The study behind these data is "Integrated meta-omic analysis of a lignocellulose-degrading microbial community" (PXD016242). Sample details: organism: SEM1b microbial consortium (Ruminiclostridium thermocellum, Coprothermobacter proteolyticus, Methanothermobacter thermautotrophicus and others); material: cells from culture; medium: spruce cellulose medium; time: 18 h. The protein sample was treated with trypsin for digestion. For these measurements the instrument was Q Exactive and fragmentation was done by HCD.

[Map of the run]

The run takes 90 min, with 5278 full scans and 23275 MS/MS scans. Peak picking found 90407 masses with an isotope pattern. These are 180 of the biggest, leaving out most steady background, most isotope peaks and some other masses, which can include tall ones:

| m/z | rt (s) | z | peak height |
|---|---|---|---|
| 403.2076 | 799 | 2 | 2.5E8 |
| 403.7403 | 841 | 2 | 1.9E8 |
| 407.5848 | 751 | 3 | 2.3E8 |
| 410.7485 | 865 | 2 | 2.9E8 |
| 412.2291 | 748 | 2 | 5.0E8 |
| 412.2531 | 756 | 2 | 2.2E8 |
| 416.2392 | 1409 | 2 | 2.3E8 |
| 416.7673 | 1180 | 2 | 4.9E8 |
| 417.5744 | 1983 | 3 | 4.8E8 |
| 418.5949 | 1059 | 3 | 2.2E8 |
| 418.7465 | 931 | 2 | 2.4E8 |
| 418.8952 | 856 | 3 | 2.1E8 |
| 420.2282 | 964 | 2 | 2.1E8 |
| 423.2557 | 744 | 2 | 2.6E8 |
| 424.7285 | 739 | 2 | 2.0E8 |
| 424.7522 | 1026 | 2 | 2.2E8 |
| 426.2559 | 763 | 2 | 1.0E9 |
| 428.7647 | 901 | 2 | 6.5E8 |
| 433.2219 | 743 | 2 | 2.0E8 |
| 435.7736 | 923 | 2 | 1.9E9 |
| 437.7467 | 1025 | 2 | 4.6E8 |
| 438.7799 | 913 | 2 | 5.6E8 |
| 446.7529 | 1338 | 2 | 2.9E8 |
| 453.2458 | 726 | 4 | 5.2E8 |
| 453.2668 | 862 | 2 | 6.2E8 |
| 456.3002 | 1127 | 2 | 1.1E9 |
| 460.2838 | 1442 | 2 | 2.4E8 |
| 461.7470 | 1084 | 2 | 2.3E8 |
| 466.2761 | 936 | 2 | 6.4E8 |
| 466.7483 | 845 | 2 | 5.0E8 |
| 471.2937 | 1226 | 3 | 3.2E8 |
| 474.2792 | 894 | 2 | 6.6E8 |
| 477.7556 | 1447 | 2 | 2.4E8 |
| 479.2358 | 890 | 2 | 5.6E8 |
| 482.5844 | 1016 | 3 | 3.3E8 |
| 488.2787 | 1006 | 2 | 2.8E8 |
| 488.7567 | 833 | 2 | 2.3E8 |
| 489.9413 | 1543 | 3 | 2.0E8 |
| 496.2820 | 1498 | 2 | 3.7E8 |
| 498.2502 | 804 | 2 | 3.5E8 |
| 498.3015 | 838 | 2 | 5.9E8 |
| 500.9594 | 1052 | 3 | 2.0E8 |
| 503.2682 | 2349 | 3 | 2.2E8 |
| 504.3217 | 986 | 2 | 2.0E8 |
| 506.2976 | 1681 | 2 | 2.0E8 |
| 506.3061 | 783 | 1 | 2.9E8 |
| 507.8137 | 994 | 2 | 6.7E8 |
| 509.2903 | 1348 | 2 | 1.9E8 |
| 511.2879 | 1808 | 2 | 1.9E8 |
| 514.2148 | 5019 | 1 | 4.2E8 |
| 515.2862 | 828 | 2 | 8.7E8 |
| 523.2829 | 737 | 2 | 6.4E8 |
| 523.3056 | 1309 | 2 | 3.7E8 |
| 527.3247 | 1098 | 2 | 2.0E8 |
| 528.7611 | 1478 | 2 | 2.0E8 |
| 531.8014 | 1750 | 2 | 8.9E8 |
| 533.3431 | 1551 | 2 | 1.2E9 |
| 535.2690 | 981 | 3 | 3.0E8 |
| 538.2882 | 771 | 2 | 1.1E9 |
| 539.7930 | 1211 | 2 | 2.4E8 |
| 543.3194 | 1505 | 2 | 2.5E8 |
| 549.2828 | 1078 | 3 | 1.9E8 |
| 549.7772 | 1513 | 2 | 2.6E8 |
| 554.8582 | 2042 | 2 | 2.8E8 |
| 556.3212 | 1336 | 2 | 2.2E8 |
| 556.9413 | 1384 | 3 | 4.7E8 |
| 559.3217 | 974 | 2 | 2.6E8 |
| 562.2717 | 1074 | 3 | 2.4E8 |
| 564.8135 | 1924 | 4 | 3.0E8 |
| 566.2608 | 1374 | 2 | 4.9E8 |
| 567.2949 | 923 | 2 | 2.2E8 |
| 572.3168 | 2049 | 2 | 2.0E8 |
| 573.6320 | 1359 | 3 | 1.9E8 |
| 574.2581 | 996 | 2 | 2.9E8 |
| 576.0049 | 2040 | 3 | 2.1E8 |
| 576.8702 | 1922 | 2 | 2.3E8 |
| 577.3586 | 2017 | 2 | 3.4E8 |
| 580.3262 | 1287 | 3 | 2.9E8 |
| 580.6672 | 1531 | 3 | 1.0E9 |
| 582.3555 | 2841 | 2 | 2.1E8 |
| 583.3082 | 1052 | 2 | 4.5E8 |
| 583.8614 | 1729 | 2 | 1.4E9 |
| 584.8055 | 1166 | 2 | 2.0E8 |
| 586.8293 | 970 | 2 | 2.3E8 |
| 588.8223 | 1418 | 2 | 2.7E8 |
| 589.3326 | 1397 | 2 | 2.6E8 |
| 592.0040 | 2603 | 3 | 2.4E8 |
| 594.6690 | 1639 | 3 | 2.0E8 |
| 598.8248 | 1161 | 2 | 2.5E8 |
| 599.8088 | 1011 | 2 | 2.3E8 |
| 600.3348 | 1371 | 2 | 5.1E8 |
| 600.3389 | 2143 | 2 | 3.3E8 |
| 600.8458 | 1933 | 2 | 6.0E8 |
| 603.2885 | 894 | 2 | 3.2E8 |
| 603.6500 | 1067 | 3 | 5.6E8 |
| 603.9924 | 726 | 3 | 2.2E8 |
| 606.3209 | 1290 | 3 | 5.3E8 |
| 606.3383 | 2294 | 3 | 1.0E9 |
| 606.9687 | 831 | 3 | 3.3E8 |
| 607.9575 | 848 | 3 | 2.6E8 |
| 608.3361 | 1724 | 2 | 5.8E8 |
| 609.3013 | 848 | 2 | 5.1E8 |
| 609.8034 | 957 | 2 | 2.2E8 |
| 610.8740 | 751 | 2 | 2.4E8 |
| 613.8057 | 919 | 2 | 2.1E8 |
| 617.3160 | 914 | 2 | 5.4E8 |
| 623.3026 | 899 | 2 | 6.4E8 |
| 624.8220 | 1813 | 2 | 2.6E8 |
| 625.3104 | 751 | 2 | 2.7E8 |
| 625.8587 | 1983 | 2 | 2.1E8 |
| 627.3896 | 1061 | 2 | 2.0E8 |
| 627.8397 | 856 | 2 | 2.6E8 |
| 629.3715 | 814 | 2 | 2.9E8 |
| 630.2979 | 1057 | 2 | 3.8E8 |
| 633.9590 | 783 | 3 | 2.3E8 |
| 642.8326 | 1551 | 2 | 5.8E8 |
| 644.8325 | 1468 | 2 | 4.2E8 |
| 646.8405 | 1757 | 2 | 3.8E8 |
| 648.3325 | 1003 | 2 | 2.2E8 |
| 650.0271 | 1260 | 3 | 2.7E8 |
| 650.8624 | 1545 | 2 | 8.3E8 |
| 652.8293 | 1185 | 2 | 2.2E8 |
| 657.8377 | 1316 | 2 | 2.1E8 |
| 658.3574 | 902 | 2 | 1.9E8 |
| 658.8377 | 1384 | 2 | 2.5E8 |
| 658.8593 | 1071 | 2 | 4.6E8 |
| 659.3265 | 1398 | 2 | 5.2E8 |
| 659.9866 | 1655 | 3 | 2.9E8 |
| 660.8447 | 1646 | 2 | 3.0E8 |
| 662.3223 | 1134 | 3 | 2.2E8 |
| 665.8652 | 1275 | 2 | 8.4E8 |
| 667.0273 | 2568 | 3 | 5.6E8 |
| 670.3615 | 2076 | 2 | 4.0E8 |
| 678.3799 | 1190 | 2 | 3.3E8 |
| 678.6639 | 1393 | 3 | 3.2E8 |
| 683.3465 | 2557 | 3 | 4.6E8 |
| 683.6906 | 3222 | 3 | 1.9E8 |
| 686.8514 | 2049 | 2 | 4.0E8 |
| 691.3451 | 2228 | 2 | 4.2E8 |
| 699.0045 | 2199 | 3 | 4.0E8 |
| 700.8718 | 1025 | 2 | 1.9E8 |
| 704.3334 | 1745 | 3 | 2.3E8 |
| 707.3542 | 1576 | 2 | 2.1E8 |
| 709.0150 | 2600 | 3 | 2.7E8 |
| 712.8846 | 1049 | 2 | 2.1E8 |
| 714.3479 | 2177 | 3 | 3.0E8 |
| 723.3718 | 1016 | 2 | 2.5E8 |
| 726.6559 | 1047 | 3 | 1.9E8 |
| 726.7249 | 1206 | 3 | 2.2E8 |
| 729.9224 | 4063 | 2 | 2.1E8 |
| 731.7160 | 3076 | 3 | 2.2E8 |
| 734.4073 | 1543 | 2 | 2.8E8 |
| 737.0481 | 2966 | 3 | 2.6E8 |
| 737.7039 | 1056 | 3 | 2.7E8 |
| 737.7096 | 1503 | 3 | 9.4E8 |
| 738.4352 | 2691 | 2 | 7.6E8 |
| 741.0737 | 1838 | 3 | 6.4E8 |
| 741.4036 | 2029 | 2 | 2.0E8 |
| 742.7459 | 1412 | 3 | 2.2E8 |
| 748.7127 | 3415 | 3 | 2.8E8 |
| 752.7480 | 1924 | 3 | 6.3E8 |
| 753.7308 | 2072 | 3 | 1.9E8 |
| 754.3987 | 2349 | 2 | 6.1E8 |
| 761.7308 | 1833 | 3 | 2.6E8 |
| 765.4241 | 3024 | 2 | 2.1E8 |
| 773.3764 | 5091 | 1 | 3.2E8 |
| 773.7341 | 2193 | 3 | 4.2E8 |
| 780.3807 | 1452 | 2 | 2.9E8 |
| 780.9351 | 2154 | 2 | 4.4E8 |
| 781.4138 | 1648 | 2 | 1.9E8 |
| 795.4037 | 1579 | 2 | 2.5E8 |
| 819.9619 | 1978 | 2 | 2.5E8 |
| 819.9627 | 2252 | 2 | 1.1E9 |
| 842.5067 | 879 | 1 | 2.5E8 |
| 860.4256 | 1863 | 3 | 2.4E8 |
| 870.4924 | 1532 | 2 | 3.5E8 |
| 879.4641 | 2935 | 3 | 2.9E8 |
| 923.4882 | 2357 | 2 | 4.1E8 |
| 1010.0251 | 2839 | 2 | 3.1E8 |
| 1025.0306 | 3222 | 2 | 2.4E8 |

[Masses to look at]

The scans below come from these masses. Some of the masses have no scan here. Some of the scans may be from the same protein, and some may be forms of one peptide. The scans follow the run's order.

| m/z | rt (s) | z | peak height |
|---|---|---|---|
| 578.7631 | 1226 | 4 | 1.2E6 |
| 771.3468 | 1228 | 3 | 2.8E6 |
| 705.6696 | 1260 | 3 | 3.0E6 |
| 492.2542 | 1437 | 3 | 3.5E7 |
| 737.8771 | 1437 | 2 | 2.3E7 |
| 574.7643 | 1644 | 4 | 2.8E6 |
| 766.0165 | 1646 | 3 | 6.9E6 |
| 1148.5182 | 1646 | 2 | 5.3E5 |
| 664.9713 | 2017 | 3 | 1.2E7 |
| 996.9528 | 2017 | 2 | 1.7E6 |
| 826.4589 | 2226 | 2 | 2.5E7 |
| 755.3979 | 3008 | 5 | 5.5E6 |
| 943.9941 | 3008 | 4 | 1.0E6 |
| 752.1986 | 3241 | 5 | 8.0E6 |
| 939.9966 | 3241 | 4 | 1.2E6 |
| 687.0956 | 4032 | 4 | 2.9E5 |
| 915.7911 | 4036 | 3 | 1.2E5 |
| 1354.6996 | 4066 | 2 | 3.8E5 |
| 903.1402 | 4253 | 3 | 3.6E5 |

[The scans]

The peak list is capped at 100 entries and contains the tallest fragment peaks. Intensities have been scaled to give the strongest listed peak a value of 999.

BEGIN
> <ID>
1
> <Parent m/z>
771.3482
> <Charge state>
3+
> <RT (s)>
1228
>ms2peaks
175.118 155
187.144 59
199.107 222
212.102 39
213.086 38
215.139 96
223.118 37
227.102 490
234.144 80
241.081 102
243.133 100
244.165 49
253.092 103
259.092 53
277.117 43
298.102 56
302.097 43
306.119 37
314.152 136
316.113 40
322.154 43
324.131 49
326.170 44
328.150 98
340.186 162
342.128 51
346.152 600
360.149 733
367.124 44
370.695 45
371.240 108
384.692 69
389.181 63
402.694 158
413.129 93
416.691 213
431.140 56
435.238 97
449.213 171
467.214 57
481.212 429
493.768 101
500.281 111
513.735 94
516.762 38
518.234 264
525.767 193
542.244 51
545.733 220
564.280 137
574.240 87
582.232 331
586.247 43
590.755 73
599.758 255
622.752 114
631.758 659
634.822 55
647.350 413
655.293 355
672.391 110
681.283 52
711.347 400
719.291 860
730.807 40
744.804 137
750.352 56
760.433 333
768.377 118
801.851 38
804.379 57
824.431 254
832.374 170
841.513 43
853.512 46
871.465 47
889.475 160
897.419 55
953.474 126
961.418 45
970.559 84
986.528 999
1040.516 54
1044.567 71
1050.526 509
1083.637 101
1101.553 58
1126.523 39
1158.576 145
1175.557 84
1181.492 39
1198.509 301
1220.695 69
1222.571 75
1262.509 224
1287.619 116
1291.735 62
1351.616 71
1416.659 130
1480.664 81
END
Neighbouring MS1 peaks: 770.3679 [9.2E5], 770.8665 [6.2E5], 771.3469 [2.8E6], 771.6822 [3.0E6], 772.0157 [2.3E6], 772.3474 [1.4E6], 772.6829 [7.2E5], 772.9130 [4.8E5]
Plausible peptides:
1. M(+15.99)RYDHIEEGDPEIFELM(+15.99)R, firm
Source protein: Serine hydroxymethyltransferase (glyA, B5Y8G6, Coprothermobacter proteolyticus)
Ion assignments: y1 (175.12), y2 (322.15), y3 (435.24), y4 (564.28), y5 (711.35), y6 (824.43), y7 (953.47), y8 (1050.53), y8^2 (525.77), y10 (1222.57), y11 (1351.62), y12 (1480.66), b4 (582.23), b5 (719.29), b5^2 (360.15), b6 (832.37), b6^2 (416.69), b7 (961.42), b7^2 (481.21), b8^2 (545.73), b9^2 (574.24), b10 (1262.51), b10^2 (631.76), b12^2 (744.80), y3-64 (371.24), y4-64 (500.28), y5-64 (647.35), y6-64 (760.43), y7-64 (889.48), y8-64 (986.53), y8-64^2 (493.77), y8-18^2 (516.76), y9-64 (1101.55), y10-64 (1158.58), y11-64 (1287.62), y12-64 (1416.66), b4-64 (518.23), b5-64 (655.29), b6-64 (768.38), b7-64 (897.42), b10-64 (1198.51), b10-18^2 (622.75), a6 (804.38), int PE-28 (199.11), int DP (213.09), int IE-28 (215.14), int PE (227.10), int EE-18 (241.08), int IE (243.13), int DH (253.09), int EE (259.09), int FE (277.12), int EEG-18 (298.10), int EGD (302.10), int EEG (316.11), int PEI (340.19), int DPE (342.13), int EEGD (431.14)

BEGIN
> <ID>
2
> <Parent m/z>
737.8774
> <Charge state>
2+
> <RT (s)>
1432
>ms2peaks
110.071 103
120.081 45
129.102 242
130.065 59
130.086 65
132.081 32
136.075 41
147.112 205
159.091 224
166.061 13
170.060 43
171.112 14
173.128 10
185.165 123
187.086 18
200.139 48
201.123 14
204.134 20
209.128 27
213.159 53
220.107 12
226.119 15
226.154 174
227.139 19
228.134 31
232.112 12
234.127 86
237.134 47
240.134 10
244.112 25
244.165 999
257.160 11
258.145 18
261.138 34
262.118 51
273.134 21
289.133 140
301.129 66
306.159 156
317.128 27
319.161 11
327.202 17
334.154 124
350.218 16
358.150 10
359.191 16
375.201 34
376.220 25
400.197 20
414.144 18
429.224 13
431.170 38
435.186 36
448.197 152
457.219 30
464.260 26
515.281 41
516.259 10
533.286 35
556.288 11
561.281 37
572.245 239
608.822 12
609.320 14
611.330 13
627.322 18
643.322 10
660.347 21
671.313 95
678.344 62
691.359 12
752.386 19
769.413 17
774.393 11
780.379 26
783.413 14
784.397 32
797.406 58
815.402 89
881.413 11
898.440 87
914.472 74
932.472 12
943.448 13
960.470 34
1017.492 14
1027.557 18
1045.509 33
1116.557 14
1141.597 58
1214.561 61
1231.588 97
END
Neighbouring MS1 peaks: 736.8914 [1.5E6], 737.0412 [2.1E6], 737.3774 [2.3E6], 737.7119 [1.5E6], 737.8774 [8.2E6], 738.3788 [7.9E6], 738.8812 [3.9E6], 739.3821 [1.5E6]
Plausible peptides:
1. WFNIVHYGVDPK, firm
Source protein: Serine hydroxymethyltransferase (glyA, B5Y8G6, Coprothermobacter proteolyticus)
Ion assignments: y1 (147.11), y2 (244.17), y3 (359.19), y5 (515.28), y6 (678.34), y7 (815.40), y8 (914.47), y9 (1027.56), y10 (1141.60), b2 (334.15), b3 (448.20), b4 (561.28), b5 (660.35), b6 (797.41), b7 (960.47), b8 (1017.49), b9 (1116.56), b10 (1231.59), y1-18 (129.10), y1-17 (130.09), y2-18 (226.15), y2-17 (227.14), b3-17 (431.17), b5-17 (643.32), b6-17 (780.38), b7-17 (943.45), b10-17 (1214.56), a2 (306.16), a4 (533.29), a6 (769.41), a7 (932.47), int IV-28 (185.17), int NI-28 (200.14), int IV (213.16), int NI (228.13), int VH (237.13), int FN (262.12), int HY-28 (273.13), int HY (301.13), int NIV (327.20), int IVH (350.22), int HYG (358.15), int FNI (375.20), int VHY (400.20), int YGVD (435.19), int VHYG (457.22), int NIVH (464.26), Imm-H (110.07), Imm-F (120.08), Imm-Y (136.08), Imm-W (159.09)

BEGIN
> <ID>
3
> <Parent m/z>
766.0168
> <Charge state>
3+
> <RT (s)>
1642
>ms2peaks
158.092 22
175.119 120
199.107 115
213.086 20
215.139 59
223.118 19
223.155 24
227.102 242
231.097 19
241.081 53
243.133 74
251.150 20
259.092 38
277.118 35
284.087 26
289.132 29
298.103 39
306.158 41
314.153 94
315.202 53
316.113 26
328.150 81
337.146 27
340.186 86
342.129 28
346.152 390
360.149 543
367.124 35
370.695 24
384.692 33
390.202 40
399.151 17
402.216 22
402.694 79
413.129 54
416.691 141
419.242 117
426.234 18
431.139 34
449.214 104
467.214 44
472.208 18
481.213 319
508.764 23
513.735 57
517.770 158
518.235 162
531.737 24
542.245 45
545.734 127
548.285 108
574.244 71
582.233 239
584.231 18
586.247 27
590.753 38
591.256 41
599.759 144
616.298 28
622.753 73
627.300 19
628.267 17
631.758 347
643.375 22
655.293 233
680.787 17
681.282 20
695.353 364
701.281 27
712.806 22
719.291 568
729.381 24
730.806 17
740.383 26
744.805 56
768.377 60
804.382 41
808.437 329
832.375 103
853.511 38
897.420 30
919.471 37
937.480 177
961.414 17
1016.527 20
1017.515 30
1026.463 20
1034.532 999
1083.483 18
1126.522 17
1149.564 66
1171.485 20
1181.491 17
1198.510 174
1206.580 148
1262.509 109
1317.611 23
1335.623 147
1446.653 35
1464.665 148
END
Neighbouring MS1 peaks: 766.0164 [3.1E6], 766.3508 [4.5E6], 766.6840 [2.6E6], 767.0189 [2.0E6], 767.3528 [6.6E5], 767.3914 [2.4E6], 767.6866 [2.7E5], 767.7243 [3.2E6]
Compared with scan 1, this peptide measures about 15.99 Da lighter. Shared peaks include scan 1's b7, b7^2, b8^2, b9^2, b10, b10^2, b12^2 and y1. Moved by the same mass: scan 1's y2 to 306.16, y3 to 419.24, y4 to 548.29, y5 to 695.35, y6 to 808.44.
Plausible peptides:
1. M(+15.99)RYDHIEEGDPEIFELMR, firm
Source protein: Serine hydroxymethyltransferase (glyA, B5Y8G6, Coprothermobacter proteolyticus)
Ion assignments: y1 (175.12), y2 (306.16), y3 (419.24), y4 (548.29), y5 (695.35), y6 (808.44), y7 (937.48), y8 (1034.53), y8^2 (517.77), y9 (1149.56), y10 (1206.58), y11 (1335.62), y12 (1464.67), b4 (582.23), b5 (719.29), b5^2 (360.15), b6 (832.38), b6^2 (416.69), b7 (961.41), b7^2 (481.21), b8^2 (545.73), b9^2 (574.24), b10 (1262.51), b10^2 (631.76), b12^2 (744.81), y1-17 (158.09), y2-17 (289.13), y3-17 (402.22), y7-18 (919.47), y8-18 (1016.53), y8-17 (1017.52), y8-18^2 (508.76), y11-18 (1317.61), y12-18 (1446.65), b4-64 (518.24), b5-64 (655.29), b5-18 (701.28), b6-64 (768.38), b7-64 (897.42), b7-18^2 (472.21), b8-64 (1026.46), b9-64 (1083.48), b10-64 (1198.51), b10-18^2 (622.75), a6 (804.38), int PE-28 (199.11), int DP (213.09), int IE-28 (215.14), int HI-28 (223.16), int PE (227.10), int EE-28 (231.10), int EE-18 (241.08), int IE (243.13), int HI (251.15), int EE (259.09), int FE (277.12), int EEG-18 (298.10), int EEG (316.11), int PEI (340.19), int DPE (342.13), int EIF (390.20), int EGDP (399.15), int EEGD (431.14), int PEIFE (616.30), int PEIFEL (729.38)

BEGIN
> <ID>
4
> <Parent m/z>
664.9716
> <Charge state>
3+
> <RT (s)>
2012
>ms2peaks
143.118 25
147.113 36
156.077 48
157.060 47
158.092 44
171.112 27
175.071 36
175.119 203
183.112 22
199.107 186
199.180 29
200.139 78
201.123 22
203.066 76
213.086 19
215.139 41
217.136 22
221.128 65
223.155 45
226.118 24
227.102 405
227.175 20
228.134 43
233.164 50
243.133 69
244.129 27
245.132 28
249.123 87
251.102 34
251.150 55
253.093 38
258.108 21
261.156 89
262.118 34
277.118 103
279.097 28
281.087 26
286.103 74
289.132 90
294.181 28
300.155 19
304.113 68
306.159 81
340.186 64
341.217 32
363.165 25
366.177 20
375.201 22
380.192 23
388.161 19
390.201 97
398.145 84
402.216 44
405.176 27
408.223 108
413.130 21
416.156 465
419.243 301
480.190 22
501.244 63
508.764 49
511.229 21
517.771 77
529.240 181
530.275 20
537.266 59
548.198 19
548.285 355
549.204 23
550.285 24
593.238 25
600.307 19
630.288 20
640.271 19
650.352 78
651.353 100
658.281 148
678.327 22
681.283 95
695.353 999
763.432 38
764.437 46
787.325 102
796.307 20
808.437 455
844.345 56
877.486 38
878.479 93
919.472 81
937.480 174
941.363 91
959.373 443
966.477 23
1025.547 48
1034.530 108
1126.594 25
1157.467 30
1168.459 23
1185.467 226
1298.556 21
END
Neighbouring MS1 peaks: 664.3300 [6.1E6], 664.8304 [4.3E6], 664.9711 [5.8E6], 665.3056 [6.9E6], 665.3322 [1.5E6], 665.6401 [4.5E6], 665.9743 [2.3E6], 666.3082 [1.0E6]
Against scan 3, this peptide measures about 303.14 Da lighter. The peaks in common include scan 3's y2, y3, y4, y5, y6, y7, y8 and y8^2. Moved by the same mass: scan 3's b4 to 279.10 (b2 here), b5 to 416.16 (b3 here), b6 to 529.24 (b4 here), b7 to 658.28 (b5 here), b10 to 959.37 (b8 here).
Plausible peptides:
1. YDHIEEGDPEIFELMR, firm
Source protein: Serine hydroxymethyltransferase (glyA, B5Y8G6, Coprothermobacter proteolyticus)
Ion assignments: y1 (175.12), y2 (306.16), y3 (419.24), y4 (548.29), y5 (695.35), y6 (808.44), y7 (937.48), y8 (1034.53), y8^2 (517.77), b2 (279.10), b3 (416.16), b4 (529.24), b5 (658.28), b6 (787.33), b7 (844.35), b8 (959.37), b8^2 (480.19), b10 (1185.47), b10^2 (593.24), b11 (1298.56), y1-17 (158.09), y2-17 (289.13), y3-17 (402.22), y4-18 (530.28), y5-17 (678.33), y7-18 (919.47), y8-18^2 (508.76), b3-18 (398.15), b4-18 (511.23), b5-18 (640.27), b8-18 (941.36), a2 (251.10), a3 (388.16), a4 (501.24), a5 (630.29), a10 (1157.47), int PE-28 (199.11), int DP (213.09), int IE-28 (215.14), int LM-28 (217.14), int HI-28 (223.16), int PE (227.10), int IE (243.13), int LM (245.13), int FE-28 (249.12), int HI (251.15), int DH (253.09), int FE (277.12), int PEI (340.19), int DHI (366.18), int HIE (380.19), int EIF (390.20)
Another precursor seems to contribute: SDTFNILEFNK (2+, m/z 664.33): y1 (147.11), b2 (203.07), y2 (261.16), b3 (304.11), y3 (408.22), y4 (537.27), y5 (650.35), y6 (763.43)

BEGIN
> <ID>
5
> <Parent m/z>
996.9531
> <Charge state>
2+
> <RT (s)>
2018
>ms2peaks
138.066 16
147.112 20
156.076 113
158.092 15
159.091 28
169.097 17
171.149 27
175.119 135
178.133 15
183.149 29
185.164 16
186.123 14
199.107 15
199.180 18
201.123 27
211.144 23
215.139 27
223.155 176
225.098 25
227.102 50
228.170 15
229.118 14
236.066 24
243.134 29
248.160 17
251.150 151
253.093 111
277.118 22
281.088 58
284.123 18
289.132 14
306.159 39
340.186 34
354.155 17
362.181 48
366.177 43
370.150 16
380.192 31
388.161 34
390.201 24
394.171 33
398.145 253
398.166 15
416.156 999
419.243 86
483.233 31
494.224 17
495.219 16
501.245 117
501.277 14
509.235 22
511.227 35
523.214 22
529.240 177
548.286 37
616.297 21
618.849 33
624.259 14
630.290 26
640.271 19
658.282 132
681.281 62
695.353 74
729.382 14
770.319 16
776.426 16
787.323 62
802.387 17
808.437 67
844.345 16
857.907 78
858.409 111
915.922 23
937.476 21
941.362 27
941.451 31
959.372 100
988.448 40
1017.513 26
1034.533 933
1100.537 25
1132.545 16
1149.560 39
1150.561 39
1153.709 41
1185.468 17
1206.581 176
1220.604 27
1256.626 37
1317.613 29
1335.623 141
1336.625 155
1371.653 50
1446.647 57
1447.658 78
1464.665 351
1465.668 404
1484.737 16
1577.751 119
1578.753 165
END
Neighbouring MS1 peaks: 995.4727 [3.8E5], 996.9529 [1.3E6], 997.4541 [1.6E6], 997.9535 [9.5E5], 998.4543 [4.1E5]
Same neutral mass as scan 4, in a different charge state and at about the same time. Shared peaks include scan 4's y1, y2, y3, y4, y5, y6, y7 and y8.
Plausible peptides:
1. YDHIEEGDPEIFELMR, firm
Source protein: Serine hydroxymethyltransferase (glyA, B5Y8G6, Coprothermobacter proteolyticus)
Ion assignments: y1 (175.12), y2 (306.16), y3 (419.24), y4 (548.29), y5 (695.35), y6 (808.44), y7 (937.48), y8 (1034.53), y9 (1149.56), y10 (1206.58), y11 (1335.62), y12 (1464.67), y13 (1577.75), y14^2 (857.91), b3 (416.16), b4 (529.24), b5 (658.28), b6 (787.32), b7 (844.35), b8 (959.37), b10 (1185.47), y1-17 (158.09), y2-17 (289.13), y8-17 (1017.51), y11-18 (1317.61), y12-18 (1446.65), b3-18 (398.15), b4-18 (511.23), b5-18 (640.27), b8-18 (941.36), a3 (388.16), a4 (501.25), a5 (630.29), precursor-17^2 (988.45), int PE-28 (199.11), int IE-28 (215.14), int HI-28 (223.16), int DH-28 (225.10), int PE (227.10), int IE (243.13), int HI (251.15), int DH (253.09), int FE (277.12), int PEI (340.19), int HIE-18 (362.18), int DHI (366.18), int HIE (380.19), int EIF (390.20), int DHIE (495.22), int HIEE (509.24), int PEIFE (616.30), int PEIFEL (729.38), y14^2 13C (858.41), y9 13C (1150.56), y11 13C (1336.63), y12-18 13C (1447.66), y12 13C (1465.67), y13 13C (1578.75)

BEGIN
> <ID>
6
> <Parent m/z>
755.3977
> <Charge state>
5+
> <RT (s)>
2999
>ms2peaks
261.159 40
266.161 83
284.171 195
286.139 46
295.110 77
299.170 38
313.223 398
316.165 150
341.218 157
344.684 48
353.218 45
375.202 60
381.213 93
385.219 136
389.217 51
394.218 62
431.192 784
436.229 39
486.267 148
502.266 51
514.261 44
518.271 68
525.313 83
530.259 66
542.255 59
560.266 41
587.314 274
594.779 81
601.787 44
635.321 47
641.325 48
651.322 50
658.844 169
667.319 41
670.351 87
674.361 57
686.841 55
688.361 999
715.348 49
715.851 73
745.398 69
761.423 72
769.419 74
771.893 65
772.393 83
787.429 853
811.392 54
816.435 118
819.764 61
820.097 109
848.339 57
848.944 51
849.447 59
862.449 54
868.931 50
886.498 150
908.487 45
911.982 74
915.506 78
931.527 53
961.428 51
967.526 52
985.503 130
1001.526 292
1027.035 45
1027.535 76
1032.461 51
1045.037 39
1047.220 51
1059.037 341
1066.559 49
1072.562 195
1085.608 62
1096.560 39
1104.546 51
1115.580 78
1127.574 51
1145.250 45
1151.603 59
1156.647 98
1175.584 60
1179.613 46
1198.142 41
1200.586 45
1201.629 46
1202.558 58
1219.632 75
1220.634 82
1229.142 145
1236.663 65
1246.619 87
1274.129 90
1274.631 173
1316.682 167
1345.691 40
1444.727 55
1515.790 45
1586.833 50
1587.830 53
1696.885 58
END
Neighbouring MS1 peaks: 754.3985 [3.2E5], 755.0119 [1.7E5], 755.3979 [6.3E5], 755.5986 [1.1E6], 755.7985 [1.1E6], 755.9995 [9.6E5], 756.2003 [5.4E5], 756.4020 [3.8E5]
Plausible peptides:
1. VGAIFM(+15.99)VDMAHIAGLVAAGVHPSPVPFADVVTTTTHK, good
2. VGAIFMVDM(+15.99)AHIAGLVAAGVHPSPVPFADVVTTTTHK, speculative
These differ only in where the modification sits.
Source protein: Serine hydroxymethyltransferase (glyA, B5Y8G6, Coprothermobacter proteolyticus)
Ion assignments (best match): y2 (284.17), y3 (385.22), y4 (486.27), y5 (587.31), y6 (688.36), y6^2 (344.68), y7 (787.43), y7^2 (394.22), y8 (886.50), y9 (1001.53), y10 (1072.56), y11 (1219.63), y12 (1316.68), y12^2 (658.84), y16 (1696.89), y16^2 (848.94), y21^2 (1066.56), y25^2 (1236.66), b4 (341.22), b6 (635.32), b11^2 (594.78), b12^2 (651.32), b13^2 (686.84), b14^2 (715.35), b15^2 (771.89), b24^2 (1179.61), b25^2 (1229.14), b25^3 (819.76), b33^3 (1096.56), y2-18 (266.16), y6-18 (670.35), y7-18 (769.42), y11-18 (1201.63), a4 (313.22), int IF (261.16), int ADV (286.14), int FM(+15.99) (295.11), int VAAG (299.17), int PFA (316.17), int PSPV (381.21), int GAIF (389.22), int PFAD (431.19), int PFADV (530.26), b14^2 13C (715.85), b15^2 13C (772.39), b25^3 13C (820.10), y16^2 13C (849.45), y11 13C (1220.63)

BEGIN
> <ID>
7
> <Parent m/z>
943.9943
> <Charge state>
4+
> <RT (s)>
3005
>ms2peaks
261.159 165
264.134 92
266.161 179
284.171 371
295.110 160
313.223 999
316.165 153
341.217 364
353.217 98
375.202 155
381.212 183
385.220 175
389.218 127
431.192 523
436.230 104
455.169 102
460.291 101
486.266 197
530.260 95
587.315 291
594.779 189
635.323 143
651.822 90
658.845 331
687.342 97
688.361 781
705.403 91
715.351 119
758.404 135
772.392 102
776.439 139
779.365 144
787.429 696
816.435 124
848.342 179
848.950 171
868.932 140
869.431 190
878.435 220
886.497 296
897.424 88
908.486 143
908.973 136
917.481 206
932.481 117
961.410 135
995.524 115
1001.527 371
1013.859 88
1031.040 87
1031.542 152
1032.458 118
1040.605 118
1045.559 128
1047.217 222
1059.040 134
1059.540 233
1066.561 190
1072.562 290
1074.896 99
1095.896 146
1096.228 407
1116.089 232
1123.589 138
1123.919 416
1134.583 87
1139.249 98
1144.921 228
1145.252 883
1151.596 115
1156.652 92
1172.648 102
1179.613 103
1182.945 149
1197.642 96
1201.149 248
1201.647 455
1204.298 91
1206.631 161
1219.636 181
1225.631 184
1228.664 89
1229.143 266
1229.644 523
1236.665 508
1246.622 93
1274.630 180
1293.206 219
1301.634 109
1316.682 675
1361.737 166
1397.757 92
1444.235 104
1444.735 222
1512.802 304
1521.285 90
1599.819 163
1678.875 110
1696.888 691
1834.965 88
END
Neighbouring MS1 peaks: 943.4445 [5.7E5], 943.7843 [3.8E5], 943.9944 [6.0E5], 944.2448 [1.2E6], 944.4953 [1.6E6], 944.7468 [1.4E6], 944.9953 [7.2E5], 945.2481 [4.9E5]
Same neutral mass as scan 6, at another charge and at about the same time. Recurring here: that scan's y10, y11, y12, y12^2, y16, y16^2, y21^2 and y25^2.
Plausible peptides:
1. VGAIFM(+15.99)VDMAHIAGLVAAGVHPSPVPFADVVTTTTHK, good
2. VGAIFMVDM(+15.99)AHIAGLVAAGVHPSPVPFADVVTTTTHK, speculative
These differ only in where the modification sits.
Source protein: Serine hydroxymethyltransferase (glyA, B5Y8G6, Coprothermobacter proteolyticus)
Ion assignments (best match): y2 (284.17), y3 (385.22), y4 (486.27), y5 (587.32), y6 (688.36), y7 (787.43), y8 (886.50), y9 (1001.53), y10 (1072.56), y11 (1219.64), y12 (1316.68), y12^2 (658.85), y14 (1512.80), y16 (1696.89), y16^2 (848.95), y17^2 (917.48), y19^2 (995.52), y20^2 (1031.04), y21^2 (1066.56), y22^2 (1116.09), y24^2 (1201.15), y25^2 (1236.67), y26^2 (1293.21), y27^2 (1361.74), y30^3 (1013.86), y32^3 (1095.90), y33^3 (1144.92), b4 (341.22), b6 (635.32), b11^2 (594.78), b12 (1301.63), b14^2 (715.35), b24^2 (1179.61), b25^2 (1229.14), b29^2 (1444.24), y2-18 (266.16), y16-18 (1678.88), y17-17^2 (908.97), a4 (313.22), int IF (261.16), int FM(+15.99) (295.11), int PFA (316.17), int PSPV (381.21), int GAIF (389.22), int PFAD (431.19), int DMAH (455.17), int PFADV (530.26), y20^2 13C (1031.54), y32^3 13C (1096.23), y33^3 13C (1145.25), y24^2 13C (1201.65), b25^2 13C (1229.64), b29^2 13C (1444.74)

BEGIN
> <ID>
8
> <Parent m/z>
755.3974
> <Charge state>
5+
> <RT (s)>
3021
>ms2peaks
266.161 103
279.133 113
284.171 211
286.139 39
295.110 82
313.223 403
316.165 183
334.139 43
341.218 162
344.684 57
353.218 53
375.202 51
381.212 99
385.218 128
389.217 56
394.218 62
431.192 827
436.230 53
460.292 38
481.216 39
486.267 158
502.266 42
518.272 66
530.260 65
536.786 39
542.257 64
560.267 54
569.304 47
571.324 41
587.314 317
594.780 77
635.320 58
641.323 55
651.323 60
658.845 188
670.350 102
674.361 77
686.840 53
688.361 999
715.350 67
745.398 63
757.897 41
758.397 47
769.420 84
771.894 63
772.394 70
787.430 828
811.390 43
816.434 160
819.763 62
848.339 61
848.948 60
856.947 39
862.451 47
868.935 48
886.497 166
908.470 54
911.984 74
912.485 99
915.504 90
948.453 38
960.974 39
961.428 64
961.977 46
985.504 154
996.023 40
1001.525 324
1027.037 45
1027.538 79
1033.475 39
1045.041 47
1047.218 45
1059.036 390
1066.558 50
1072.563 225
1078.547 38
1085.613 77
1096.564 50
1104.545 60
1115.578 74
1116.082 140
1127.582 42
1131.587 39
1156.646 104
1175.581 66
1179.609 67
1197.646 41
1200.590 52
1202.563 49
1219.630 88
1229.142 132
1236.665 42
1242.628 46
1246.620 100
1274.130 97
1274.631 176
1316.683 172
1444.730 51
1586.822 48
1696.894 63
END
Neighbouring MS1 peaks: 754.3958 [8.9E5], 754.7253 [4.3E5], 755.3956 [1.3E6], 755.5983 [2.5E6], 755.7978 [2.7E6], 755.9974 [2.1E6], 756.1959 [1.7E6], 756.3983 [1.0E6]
The same precursor as scan 6 and at about the same time. Recurring here: scan 6's y10, y11, y12, y12^2, y16, y16^2, y21^2 and y25^2.
Plausible peptides:
1. VGAIFM(+15.99)VDMAHIAGLVAAGVHPSPVPFADVVTTTTHK, good
2. VGAIFMVDM(+15.99)AHIAGLVAAGVHPSPVPFADVVTTTTHK, speculative
These differ only in where the modification sits.
Source protein: Serine hydroxymethyltransferase (glyA, B5Y8G6, Coprothermobacter proteolyticus)
Ion assignments (best match): y2 (284.17), y3 (385.22), y4 (486.27), y5 (587.31), y6 (688.36), y6^2 (344.68), y7 (787.43), y7^2 (394.22), y8 (886.50), y9 (1001.53), y10 (1072.56), y10^2 (536.79), y11 (1219.63), y12 (1316.68), y12^2 (658.85), y16 (1696.89), y16^2 (848.95), y21^2 (1066.56), y25^2 (1236.67), b4 (341.22), b6 (635.32), b11^2 (594.78), b12^2 (651.32), b13^2 (686.84), b14^2 (715.35), b15^2 (771.89), b17^2 (856.95), b24^2 (1179.61), b25^2 (1229.14), b25^3 (819.76), b33^3 (1096.56), y2-18 (266.16), y5-18 (569.30), y6-18 (670.35), y7-18 (769.42), y17-18^2 (908.47), b6-64 (571.32), b10-18 (1033.48), a4 (313.22), int ADV (286.14), int FM(+15.99) (295.11), int PFA (316.17), int FAD (334.14), int PSPV (381.21), int GAIF (389.22), int PFAD (431.19), int PFADV (530.26), b15^2 13C (772.39)

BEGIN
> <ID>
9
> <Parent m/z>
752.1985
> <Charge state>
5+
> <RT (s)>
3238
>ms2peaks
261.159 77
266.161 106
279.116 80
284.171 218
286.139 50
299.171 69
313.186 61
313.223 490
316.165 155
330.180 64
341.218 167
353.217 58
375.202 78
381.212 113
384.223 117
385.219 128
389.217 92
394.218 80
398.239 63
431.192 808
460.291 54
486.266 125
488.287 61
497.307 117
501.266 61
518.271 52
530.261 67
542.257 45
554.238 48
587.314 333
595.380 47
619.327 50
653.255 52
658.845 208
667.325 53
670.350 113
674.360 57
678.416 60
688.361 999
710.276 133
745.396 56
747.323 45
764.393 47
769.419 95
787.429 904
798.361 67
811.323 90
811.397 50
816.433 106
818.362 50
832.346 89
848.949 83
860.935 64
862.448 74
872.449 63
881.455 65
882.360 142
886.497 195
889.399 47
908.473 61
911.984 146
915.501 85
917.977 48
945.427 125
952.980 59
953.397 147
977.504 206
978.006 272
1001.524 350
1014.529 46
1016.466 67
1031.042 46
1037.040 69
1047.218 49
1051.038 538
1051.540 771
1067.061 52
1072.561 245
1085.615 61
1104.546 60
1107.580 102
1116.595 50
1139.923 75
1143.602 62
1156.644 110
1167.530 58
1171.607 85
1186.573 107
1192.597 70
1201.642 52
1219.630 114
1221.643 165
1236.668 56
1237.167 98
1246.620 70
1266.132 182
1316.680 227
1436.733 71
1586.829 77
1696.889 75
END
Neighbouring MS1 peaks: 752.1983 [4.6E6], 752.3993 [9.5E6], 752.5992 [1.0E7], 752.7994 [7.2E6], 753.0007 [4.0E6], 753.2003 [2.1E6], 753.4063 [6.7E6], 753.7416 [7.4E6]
Against scan 7, the neutral mass is about 15.99 Da lighter. Recurring here: that scan's y7, y8, y9, y10, y11, y12, y12^2 and y25^2. Shifted by that mass, divided by the ion's charge: scan 7's b6 to 619.33, b24^2 to 1171.61.
Plausible peptides:
1. VGAIFMVDMAHIAGLVAAGVHPSPVPFADVVTTTTHK, firm
Source protein: Serine hydroxymethyltransferase (glyA, B5Y8G6, Coprothermobacter proteolyticus)
Ion assignments: y2 (284.17), y3 (385.22), y4 (486.27), y5 (587.31), y6 (688.36), y7 (787.43), y7^2 (394.22), y8 (886.50), y9 (1001.52), y9^2 (501.27), y10 (1072.56), y11 (1219.63), y12 (1316.68), y12^2 (658.85), y25^2 (1236.67), b4 (341.22), b5 (488.29), b6 (619.33), b17 (1696.89), b17^2 (848.95), b21^2 (1031.04), b24^2 (1171.61), y2-18 (266.16), y6-18 (670.35), y7-18 (769.42), y17-18^2 (908.47), y22-17^2 (1107.58), a4 (313.22), a5 (460.29), int ADV (286.14), int VAAG (299.17), int PFA (316.17), int PSPV (381.21), int GAIF (389.22), int PFAD (431.19), int PFADV (530.26), y25^2 13C (1237.17)

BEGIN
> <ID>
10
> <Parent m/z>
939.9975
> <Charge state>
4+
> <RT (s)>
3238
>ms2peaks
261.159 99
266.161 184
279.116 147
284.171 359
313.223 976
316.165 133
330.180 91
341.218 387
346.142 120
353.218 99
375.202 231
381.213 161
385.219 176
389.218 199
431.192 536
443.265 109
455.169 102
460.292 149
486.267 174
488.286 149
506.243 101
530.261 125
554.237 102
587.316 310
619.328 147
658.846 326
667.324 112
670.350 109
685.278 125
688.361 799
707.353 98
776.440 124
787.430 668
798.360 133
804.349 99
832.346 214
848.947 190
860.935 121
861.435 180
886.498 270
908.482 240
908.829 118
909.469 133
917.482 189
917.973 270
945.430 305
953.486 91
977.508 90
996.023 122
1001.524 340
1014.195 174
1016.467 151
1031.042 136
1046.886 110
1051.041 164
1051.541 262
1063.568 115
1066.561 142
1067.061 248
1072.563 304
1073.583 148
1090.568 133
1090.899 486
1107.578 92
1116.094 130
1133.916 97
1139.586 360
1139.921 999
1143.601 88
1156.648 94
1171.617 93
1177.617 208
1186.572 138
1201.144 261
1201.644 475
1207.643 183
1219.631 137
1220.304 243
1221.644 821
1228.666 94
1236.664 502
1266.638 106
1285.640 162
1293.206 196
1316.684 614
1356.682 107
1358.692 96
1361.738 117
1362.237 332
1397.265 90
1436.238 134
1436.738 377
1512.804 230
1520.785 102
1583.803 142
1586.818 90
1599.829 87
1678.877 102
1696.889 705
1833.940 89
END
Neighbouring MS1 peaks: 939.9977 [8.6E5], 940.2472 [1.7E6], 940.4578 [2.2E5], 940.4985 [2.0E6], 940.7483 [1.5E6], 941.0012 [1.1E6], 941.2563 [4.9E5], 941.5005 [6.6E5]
Same neutral mass as scan 9, in a different charge state and at about the same time. The peaks in common include that scan's y7, y8, y9, y10, y11, y12, y12^2 and y25^2.
Plausible peptides:
1. VGAIFMVDMAHIAGLVAAGVHPSPVPFADVVTTTTHK, firm
Source protein: Serine hydroxymethyltransferase (glyA, B5Y8G6, Coprothermobacter proteolyticus)
Ion assignments: y2 (284.17), y3 (385.22), y4 (486.27), y5 (587.32), y6 (688.36), y7 (787.43), y8 (886.50), y9 (1001.52), y10 (1072.56), y11 (1219.63), y12 (1316.68), y12^2 (658.85), y14 (1512.80), y15 (1599.83), y17 (1833.94), y17^2 (917.48), y21^2 (1066.56), y22^2 (1116.09), y24^2 (1201.14), y25^2 (1236.66), y26^2 (1293.21), y27^2 (1361.74), y28^2 (1397.27), y31^3 (1046.89), y32^3 (1090.57), y33^3 (1139.59), b4 (341.22), b5 (488.29), b6 (619.33), b12 (1285.64), b13 (1356.68), b14^2 (707.35), b17 (1696.89), b17^2 (848.95), b21^2 (1031.04), b24^2 (1171.62), b29^2 (1436.24), y2-18 (266.16), y6-18 (670.35), y22-17^2 (1107.58), b17-18 (1678.88), a4 (313.22), a5 (460.29), int IF (261.16), int FM (279.12), int PFA (316.17), int MVD (346.14), int PSPV (381.21), int GAIF (389.22), int PFAD (431.19), int DMAH (455.17), int PFADV (530.26), y21^2 13C (1067.06), y32^3 13C (1090.90), y33^3 13C (1139.92), y24^2 13C (1201.64), y27^2 13C (1362.24), b29^2 13C (1436.74)

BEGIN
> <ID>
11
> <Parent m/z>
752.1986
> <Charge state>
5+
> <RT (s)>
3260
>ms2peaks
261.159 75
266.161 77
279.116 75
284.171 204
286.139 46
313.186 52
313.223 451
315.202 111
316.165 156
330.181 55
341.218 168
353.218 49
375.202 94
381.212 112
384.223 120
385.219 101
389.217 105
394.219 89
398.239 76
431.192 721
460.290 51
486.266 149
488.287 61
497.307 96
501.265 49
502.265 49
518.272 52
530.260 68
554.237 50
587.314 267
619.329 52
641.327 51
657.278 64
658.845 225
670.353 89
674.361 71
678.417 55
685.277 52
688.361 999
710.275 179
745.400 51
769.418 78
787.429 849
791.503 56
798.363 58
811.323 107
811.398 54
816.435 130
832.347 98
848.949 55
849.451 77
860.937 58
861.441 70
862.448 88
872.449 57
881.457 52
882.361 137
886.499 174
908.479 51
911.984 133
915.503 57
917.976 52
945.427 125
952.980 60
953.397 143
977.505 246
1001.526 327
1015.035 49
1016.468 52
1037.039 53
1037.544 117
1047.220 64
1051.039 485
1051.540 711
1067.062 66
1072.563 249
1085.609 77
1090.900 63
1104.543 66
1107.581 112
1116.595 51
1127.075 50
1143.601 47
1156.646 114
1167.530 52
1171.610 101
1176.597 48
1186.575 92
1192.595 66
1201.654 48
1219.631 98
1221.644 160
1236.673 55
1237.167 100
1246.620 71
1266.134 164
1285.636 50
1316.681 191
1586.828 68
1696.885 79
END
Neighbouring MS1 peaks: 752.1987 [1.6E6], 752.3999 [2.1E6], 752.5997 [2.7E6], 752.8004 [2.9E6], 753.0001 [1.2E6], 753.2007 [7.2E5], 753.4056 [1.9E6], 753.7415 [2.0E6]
The same precursor as scan 9 and at about the same time. Shared peaks include that scan's y8, y9, y9^2, y10, y11, y12, y12^2 and y25^2.
Plausible peptides:
1. VGAIFMVDMAHIAGLVAAGVHPSPVPFADVVTTTTHK, good
Source protein: Serine hydroxymethyltransferase (glyA, B5Y8G6, Coprothermobacter proteolyticus)
Ion assignments: y2 (284.17), y3 (385.22), y4 (486.27), y5 (587.31), y6 (688.36), y7 (787.43), y7^2 (394.22), y8 (886.50), y9 (1001.53), y9^2 (501.27), y10 (1072.56), y11 (1219.63), y12 (1316.68), y12^2 (658.85), y25^2 (1236.67), b4 (341.22), b5 (488.29), b6 (619.33), b12 (1285.64), b17 (1696.89), b17^2 (848.95), b24^2 (1171.61), y2-18 (266.16), y6-18 (670.35), y7-18 (769.42), y17-18^2 (908.48), y22-17^2 (1107.58), a4 (313.22), a5 (460.29), int ADV (286.14), int PFA (316.17), int PSPV (381.21), int GAIF (389.22), int PFAD (431.19), int PFADV (530.26), b17^2 13C (849.45), y25^2 13C (1237.17)

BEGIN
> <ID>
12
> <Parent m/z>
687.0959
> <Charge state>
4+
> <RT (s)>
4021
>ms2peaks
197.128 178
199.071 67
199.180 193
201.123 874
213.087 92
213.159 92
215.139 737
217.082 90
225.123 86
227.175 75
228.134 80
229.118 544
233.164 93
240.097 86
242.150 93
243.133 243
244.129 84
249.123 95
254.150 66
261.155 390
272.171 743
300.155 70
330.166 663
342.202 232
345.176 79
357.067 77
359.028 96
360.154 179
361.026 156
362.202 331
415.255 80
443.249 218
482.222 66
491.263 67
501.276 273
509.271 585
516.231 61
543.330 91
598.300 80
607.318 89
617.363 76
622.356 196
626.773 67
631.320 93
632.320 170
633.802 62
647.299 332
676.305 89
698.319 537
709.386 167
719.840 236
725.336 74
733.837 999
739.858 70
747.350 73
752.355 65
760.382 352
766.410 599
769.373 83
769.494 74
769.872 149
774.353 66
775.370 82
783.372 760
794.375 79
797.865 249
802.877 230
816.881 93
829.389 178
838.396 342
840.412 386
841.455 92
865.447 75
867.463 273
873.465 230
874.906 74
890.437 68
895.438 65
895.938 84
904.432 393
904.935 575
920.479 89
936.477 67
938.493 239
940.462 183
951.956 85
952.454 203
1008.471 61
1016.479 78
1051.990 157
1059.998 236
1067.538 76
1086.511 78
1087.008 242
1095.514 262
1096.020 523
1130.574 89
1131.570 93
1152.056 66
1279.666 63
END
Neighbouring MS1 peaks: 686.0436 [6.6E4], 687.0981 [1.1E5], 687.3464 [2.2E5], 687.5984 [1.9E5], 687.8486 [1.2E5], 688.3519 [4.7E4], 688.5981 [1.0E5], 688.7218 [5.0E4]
Plausible peptides:
1. TLDLIASENLASEAVLEATGSIFTNK with a potassium ion in place of a proton (+37.956 Da) (unlocalised), good
Source protein: Serine hydroxymethyltransferase (glyA, B5Y8G6, Coprothermobacter proteolyticus)
Ion assignments: y2 (261.16), y3 (362.20), y4 (509.27), y5 (622.36), y6 (709.39), y7 (766.41), y8 (867.46), y9 (938.49), y10 (1067.54), y15^2 (802.88), y16^2 (838.40), y18^2 (951.96), y19^2 (1016.48), y20^2 (1060.00), y21^2 (1095.51), y22^2 (1152.06), b2 (215.14), b3 (330.17), b4 (443.25), y2-17 (244.13), y3-17 (345.18), y4-18 (491.26), y9-18 (920.48), y15-17^2 (794.38), y16-18^2 (829.39), y21-18^2 (1086.51), y21-17^2 (1087.01), b2-18 (197.13), b9-17 (940.46), a4 (415.26), int LDL (342.20), y21^2 13C (1096.02)

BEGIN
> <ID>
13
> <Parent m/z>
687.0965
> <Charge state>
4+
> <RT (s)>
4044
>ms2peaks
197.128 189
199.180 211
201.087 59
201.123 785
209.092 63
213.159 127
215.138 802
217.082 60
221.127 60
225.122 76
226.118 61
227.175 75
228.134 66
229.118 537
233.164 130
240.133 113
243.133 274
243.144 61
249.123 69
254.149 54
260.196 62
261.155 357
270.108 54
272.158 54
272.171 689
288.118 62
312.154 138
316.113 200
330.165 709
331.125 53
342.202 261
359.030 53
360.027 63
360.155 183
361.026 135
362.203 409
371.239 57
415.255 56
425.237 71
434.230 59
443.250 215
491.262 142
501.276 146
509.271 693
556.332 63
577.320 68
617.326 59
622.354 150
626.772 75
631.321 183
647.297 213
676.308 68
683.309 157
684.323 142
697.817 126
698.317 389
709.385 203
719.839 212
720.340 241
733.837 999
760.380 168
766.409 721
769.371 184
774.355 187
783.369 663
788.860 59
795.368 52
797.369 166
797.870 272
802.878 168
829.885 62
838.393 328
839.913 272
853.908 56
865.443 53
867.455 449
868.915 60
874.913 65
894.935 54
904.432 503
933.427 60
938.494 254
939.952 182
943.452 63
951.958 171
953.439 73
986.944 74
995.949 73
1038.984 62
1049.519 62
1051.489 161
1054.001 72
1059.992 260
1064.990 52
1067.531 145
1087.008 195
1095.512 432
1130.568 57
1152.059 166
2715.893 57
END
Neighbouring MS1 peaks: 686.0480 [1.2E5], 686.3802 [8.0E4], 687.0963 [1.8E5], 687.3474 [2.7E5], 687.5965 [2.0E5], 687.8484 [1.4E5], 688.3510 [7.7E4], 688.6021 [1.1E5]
The same precursor as scan 12 and at about the same time. The peaks in common include that scan's y9, y10, y15^2, y16^2, y18^2, y20^2, y21^2 and y22^2.
Plausible peptides:
1. TLDLIASENLASEAVLEATGSIFTNK with a potassium ion in place of a proton (+37.956 Da); the site is not settled, good
Source protein: Serine hydroxymethyltransferase (glyA, B5Y8G6, Coprothermobacter proteolyticus)
Ion assignments: y2 (261.16), y3 (362.20), y4 (509.27), y5 (622.35), y6 (709.39), y7 (766.41), y8 (867.46), y8^2 (434.23), y9 (938.49), y10 (1067.53), y15^2 (802.88), y16^2 (838.39), y17^2 (894.94), y18^2 (951.96), y20^2 (1059.99), y21^2 (1095.51), y22^2 (1152.06), b2 (215.14), b3 (330.17), b4 (443.25), b5 (556.33), y2-18 (243.14), y4-18 (491.26), y10-18 (1049.52), y16-17^2 (829.89), y18-17^2 (943.45), y20-17^2 (1051.49), y21-17^2 (1087.01), b2-18 (197.13), b3-18 (312.15), b4-18 (425.24), a4 (415.26), int LI-28 (199.18), int EA (201.09), int SI (201.12), int VL (213.16), int SE (217.08), int FT-28 (221.13), int LE-18 (225.12), int LI (227.18), int NL (228.13), int LD (229.12), int LE (243.13), int FT (249.12), int IAS-18 (254.15), int ASE-18 (270.11), int IAS (272.16), int ASE (288.12), int SEN (331.13), int LDL (342.20)

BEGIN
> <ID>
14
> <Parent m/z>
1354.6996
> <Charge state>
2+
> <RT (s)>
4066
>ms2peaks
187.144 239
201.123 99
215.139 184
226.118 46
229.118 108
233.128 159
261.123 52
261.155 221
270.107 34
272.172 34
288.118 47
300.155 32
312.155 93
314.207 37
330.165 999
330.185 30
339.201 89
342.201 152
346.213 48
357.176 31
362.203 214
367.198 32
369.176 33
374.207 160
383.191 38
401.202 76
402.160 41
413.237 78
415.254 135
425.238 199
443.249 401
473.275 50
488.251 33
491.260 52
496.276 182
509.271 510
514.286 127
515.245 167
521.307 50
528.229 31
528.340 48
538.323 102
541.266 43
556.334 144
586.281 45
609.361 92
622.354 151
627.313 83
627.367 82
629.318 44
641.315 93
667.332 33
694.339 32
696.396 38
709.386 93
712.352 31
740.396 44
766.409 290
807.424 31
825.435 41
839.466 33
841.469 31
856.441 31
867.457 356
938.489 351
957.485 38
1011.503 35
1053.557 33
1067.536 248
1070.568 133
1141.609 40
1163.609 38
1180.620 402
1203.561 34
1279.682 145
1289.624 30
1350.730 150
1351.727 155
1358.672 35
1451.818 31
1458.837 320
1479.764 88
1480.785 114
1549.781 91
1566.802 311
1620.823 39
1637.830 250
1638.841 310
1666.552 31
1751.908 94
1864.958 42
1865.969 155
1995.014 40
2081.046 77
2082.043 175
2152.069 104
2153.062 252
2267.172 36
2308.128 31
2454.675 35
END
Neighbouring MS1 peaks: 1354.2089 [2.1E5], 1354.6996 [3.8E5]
Plausible peptides:
1. TLDLIASENLASEAVLEATGSIFTNK with an M+1 precursor, fair
Source protein: Serine hydroxymethyltransferase (glyA, B5Y8G6, Coprothermobacter proteolyticus), if the peptide is right
Ion assignments: y2 (261.16), y3 (362.20), y4 (509.27), y5 (622.35), y6 (709.39), y7 (766.41), y8 (867.46), y9 (938.49), y10 (1067.54), y11 (1180.62), y12 (1279.68), y13 (1350.73), y14 (1479.76), y14^2 (740.40), y15 (1566.80), y16 (1637.83), y18 (1864.96), y20 (2081.05), y21 (2152.07), b2 (215.14), b3 (330.17), b4 (443.25), b5 (556.33), b6 (627.37), b9 (957.49), b10 (1070.57), b11 (1141.61), y4-18 (491.26), y15-17 (1549.78), y16-17 (1620.82), b3-18 (312.16), b4-18 (425.24), b5-18 (538.32), b6-18 (609.36), b7-18 (696.40), b8-18 (825.44), b17-18 (1751.91), a2 (187.14), a4 (415.25), a5 (528.34), int SI (201.12), int LD (229.12), int ASE-18 (270.11), int ASE (288.12), int EAV (300.16), int LDL (342.20), int ENL (357.18), int IASE (401.20), int ASEN (402.16), int DLIA (413.24), y13 13C (1351.73), y16 13C (1638.84), y18 13C (1865.97), y20 13C (2082.04), y21 13C (2153.06)

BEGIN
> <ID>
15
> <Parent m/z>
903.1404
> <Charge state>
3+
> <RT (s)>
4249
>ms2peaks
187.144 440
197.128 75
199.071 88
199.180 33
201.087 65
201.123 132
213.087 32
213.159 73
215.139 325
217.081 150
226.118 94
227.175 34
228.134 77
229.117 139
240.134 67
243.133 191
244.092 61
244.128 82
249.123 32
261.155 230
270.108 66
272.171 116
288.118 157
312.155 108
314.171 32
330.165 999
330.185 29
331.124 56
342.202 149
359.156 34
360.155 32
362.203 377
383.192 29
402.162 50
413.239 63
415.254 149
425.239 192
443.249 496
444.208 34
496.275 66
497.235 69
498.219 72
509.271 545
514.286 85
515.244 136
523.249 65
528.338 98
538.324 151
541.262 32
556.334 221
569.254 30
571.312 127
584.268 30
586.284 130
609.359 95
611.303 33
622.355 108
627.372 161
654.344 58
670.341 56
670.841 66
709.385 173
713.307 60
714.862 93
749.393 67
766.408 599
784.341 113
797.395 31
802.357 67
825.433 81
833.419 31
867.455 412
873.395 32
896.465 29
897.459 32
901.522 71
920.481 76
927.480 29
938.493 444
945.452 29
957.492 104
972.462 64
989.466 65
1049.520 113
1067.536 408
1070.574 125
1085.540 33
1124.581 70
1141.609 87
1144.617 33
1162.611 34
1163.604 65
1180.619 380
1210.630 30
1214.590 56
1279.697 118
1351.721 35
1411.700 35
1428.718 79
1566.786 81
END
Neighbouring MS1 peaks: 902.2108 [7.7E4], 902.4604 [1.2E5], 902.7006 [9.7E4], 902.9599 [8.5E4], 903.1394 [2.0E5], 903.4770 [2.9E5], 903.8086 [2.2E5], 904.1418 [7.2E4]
Compared with scan 12, the neutral mass is about 37.96 Da lighter. Recurring here: that scan's y3, y4, y5, y6, y7, y8, y9 and y10.
Plausible peptides:
1. TLDLIASENLASEAVLEATGSIFTNK, firm
Source protein: Serine hydroxymethyltransferase (glyA, B5Y8G6, Coprothermobacter proteolyticus)
Ion assignments: y2 (261.16), y3 (362.20), y4 (509.27), y5 (622.36), y6 (709.39), y7 (766.41), y8 (867.46), y9 (938.49), y10 (1067.54), y11 (1180.62), y12 (1279.70), y15 (1566.79), b2 (215.14), b3 (330.17), b4 (443.25), b5 (556.33), b6 (627.37), b9 (957.49), b10 (1070.57), b11 (1141.61), b14 (1428.72), y2-17 (244.13), y9-18 (920.48), y10-18 (1049.52), y11-18 (1162.61), y11-17 (1163.60), b2-18 (197.13), b3-18 (312.16), b4-18 (425.24), b5-18 (538.32), b6-18 (609.36), b8-18 (825.43), b11-17 (1124.58), b12-18 (1210.63), b14-17 (1411.70), a2 (187.14), a4 (415.25), a5 (528.34), precursor-17^3 (897.46), int SE-18 (199.07), int LI-28 (199.18), int EA (201.09), int SI (201.12), int VL (213.16), int SE (217.08), int LI (227.18), int NL (228.13), int LD (229.12), int LE (243.13), int EN (244.09), int FT (249.12), int ASE-18 (270.11), int ASE (288.12), int LEA (314.17), int SEN (331.12), int LDL (342.20), int ASEA (359.16), int ASEN (402.16), int DLIA (413.24), int SENL (444.21)

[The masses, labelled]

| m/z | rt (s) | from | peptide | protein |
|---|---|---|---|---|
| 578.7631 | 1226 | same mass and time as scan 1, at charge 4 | M(+15.99)RYDHIEEGDPEIFELM(+15.99)R | glyA |
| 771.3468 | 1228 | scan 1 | M(+15.99)RYDHIEEGDPEIFELM(+15.99)R | glyA |
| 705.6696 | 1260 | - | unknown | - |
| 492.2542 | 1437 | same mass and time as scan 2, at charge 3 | WFNIVHYGVDPK | glyA |
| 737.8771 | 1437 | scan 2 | WFNIVHYGVDPK | glyA |
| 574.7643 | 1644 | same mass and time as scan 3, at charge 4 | M(+15.99)RYDHIEEGDPEIFELMR | glyA |
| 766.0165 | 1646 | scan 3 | M(+15.99)RYDHIEEGDPEIFELMR | glyA |
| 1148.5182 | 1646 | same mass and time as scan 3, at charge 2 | M(+15.99)RYDHIEEGDPEIFELMR | glyA |
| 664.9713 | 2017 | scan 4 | YDHIEEGDPEIFELMR | glyA |
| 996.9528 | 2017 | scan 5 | YDHIEEGDPEIFELMR | glyA |
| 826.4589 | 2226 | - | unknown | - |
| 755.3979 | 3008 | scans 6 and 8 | VGAIFM(+15.99)VDMAHIAGLVAAGVHPSPVPFADVVTTTTHK (site uncertain) | glyA |
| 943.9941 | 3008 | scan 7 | VGAIFM(+15.99)VDMAHIAGLVAAGVHPSPVPFADVVTTTTHK (site uncertain) | glyA |
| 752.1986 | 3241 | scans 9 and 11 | VGAIFMVDMAHIAGLVAAGVHPSPVPFADVVTTTTHK | glyA |
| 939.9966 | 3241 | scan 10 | VGAIFMVDMAHIAGLVAAGVHPSPVPFADVVTTTTHK | glyA |
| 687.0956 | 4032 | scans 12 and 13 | TLDLIASENLASEAVLEATGSIFTNK and a potassium ion in place of a proton (+37.956 Da), position not fixed by the fragments | glyA |
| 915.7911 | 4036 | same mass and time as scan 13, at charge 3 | TLDLIASENLASEAVLEATGSIFTNK with a potassium ion in place of a proton (+37.956 Da); the site is not settled | glyA |
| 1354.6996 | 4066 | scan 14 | TLDLIASENLASEAVLEATGSIFTNK with an M+1 precursor (uncertain) | glyA, if the peptide is right |
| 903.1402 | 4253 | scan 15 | TLDLIASENLASEAVLEATGSIFTNK | glyA |

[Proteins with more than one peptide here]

- Scans 1, 2, 3, 4, 5, 6, 7, 8, 9, 10, 11, 12, 13 and 15: 5 peptides of Serine hydroxymethyltransferase (glyA, B5Y8G6, Coprothermobacter proteolyticus). These scans cover residues 1-18, 27-52, 137-148 and 192-228 of its 415 residues. Scan 14 may belong here too.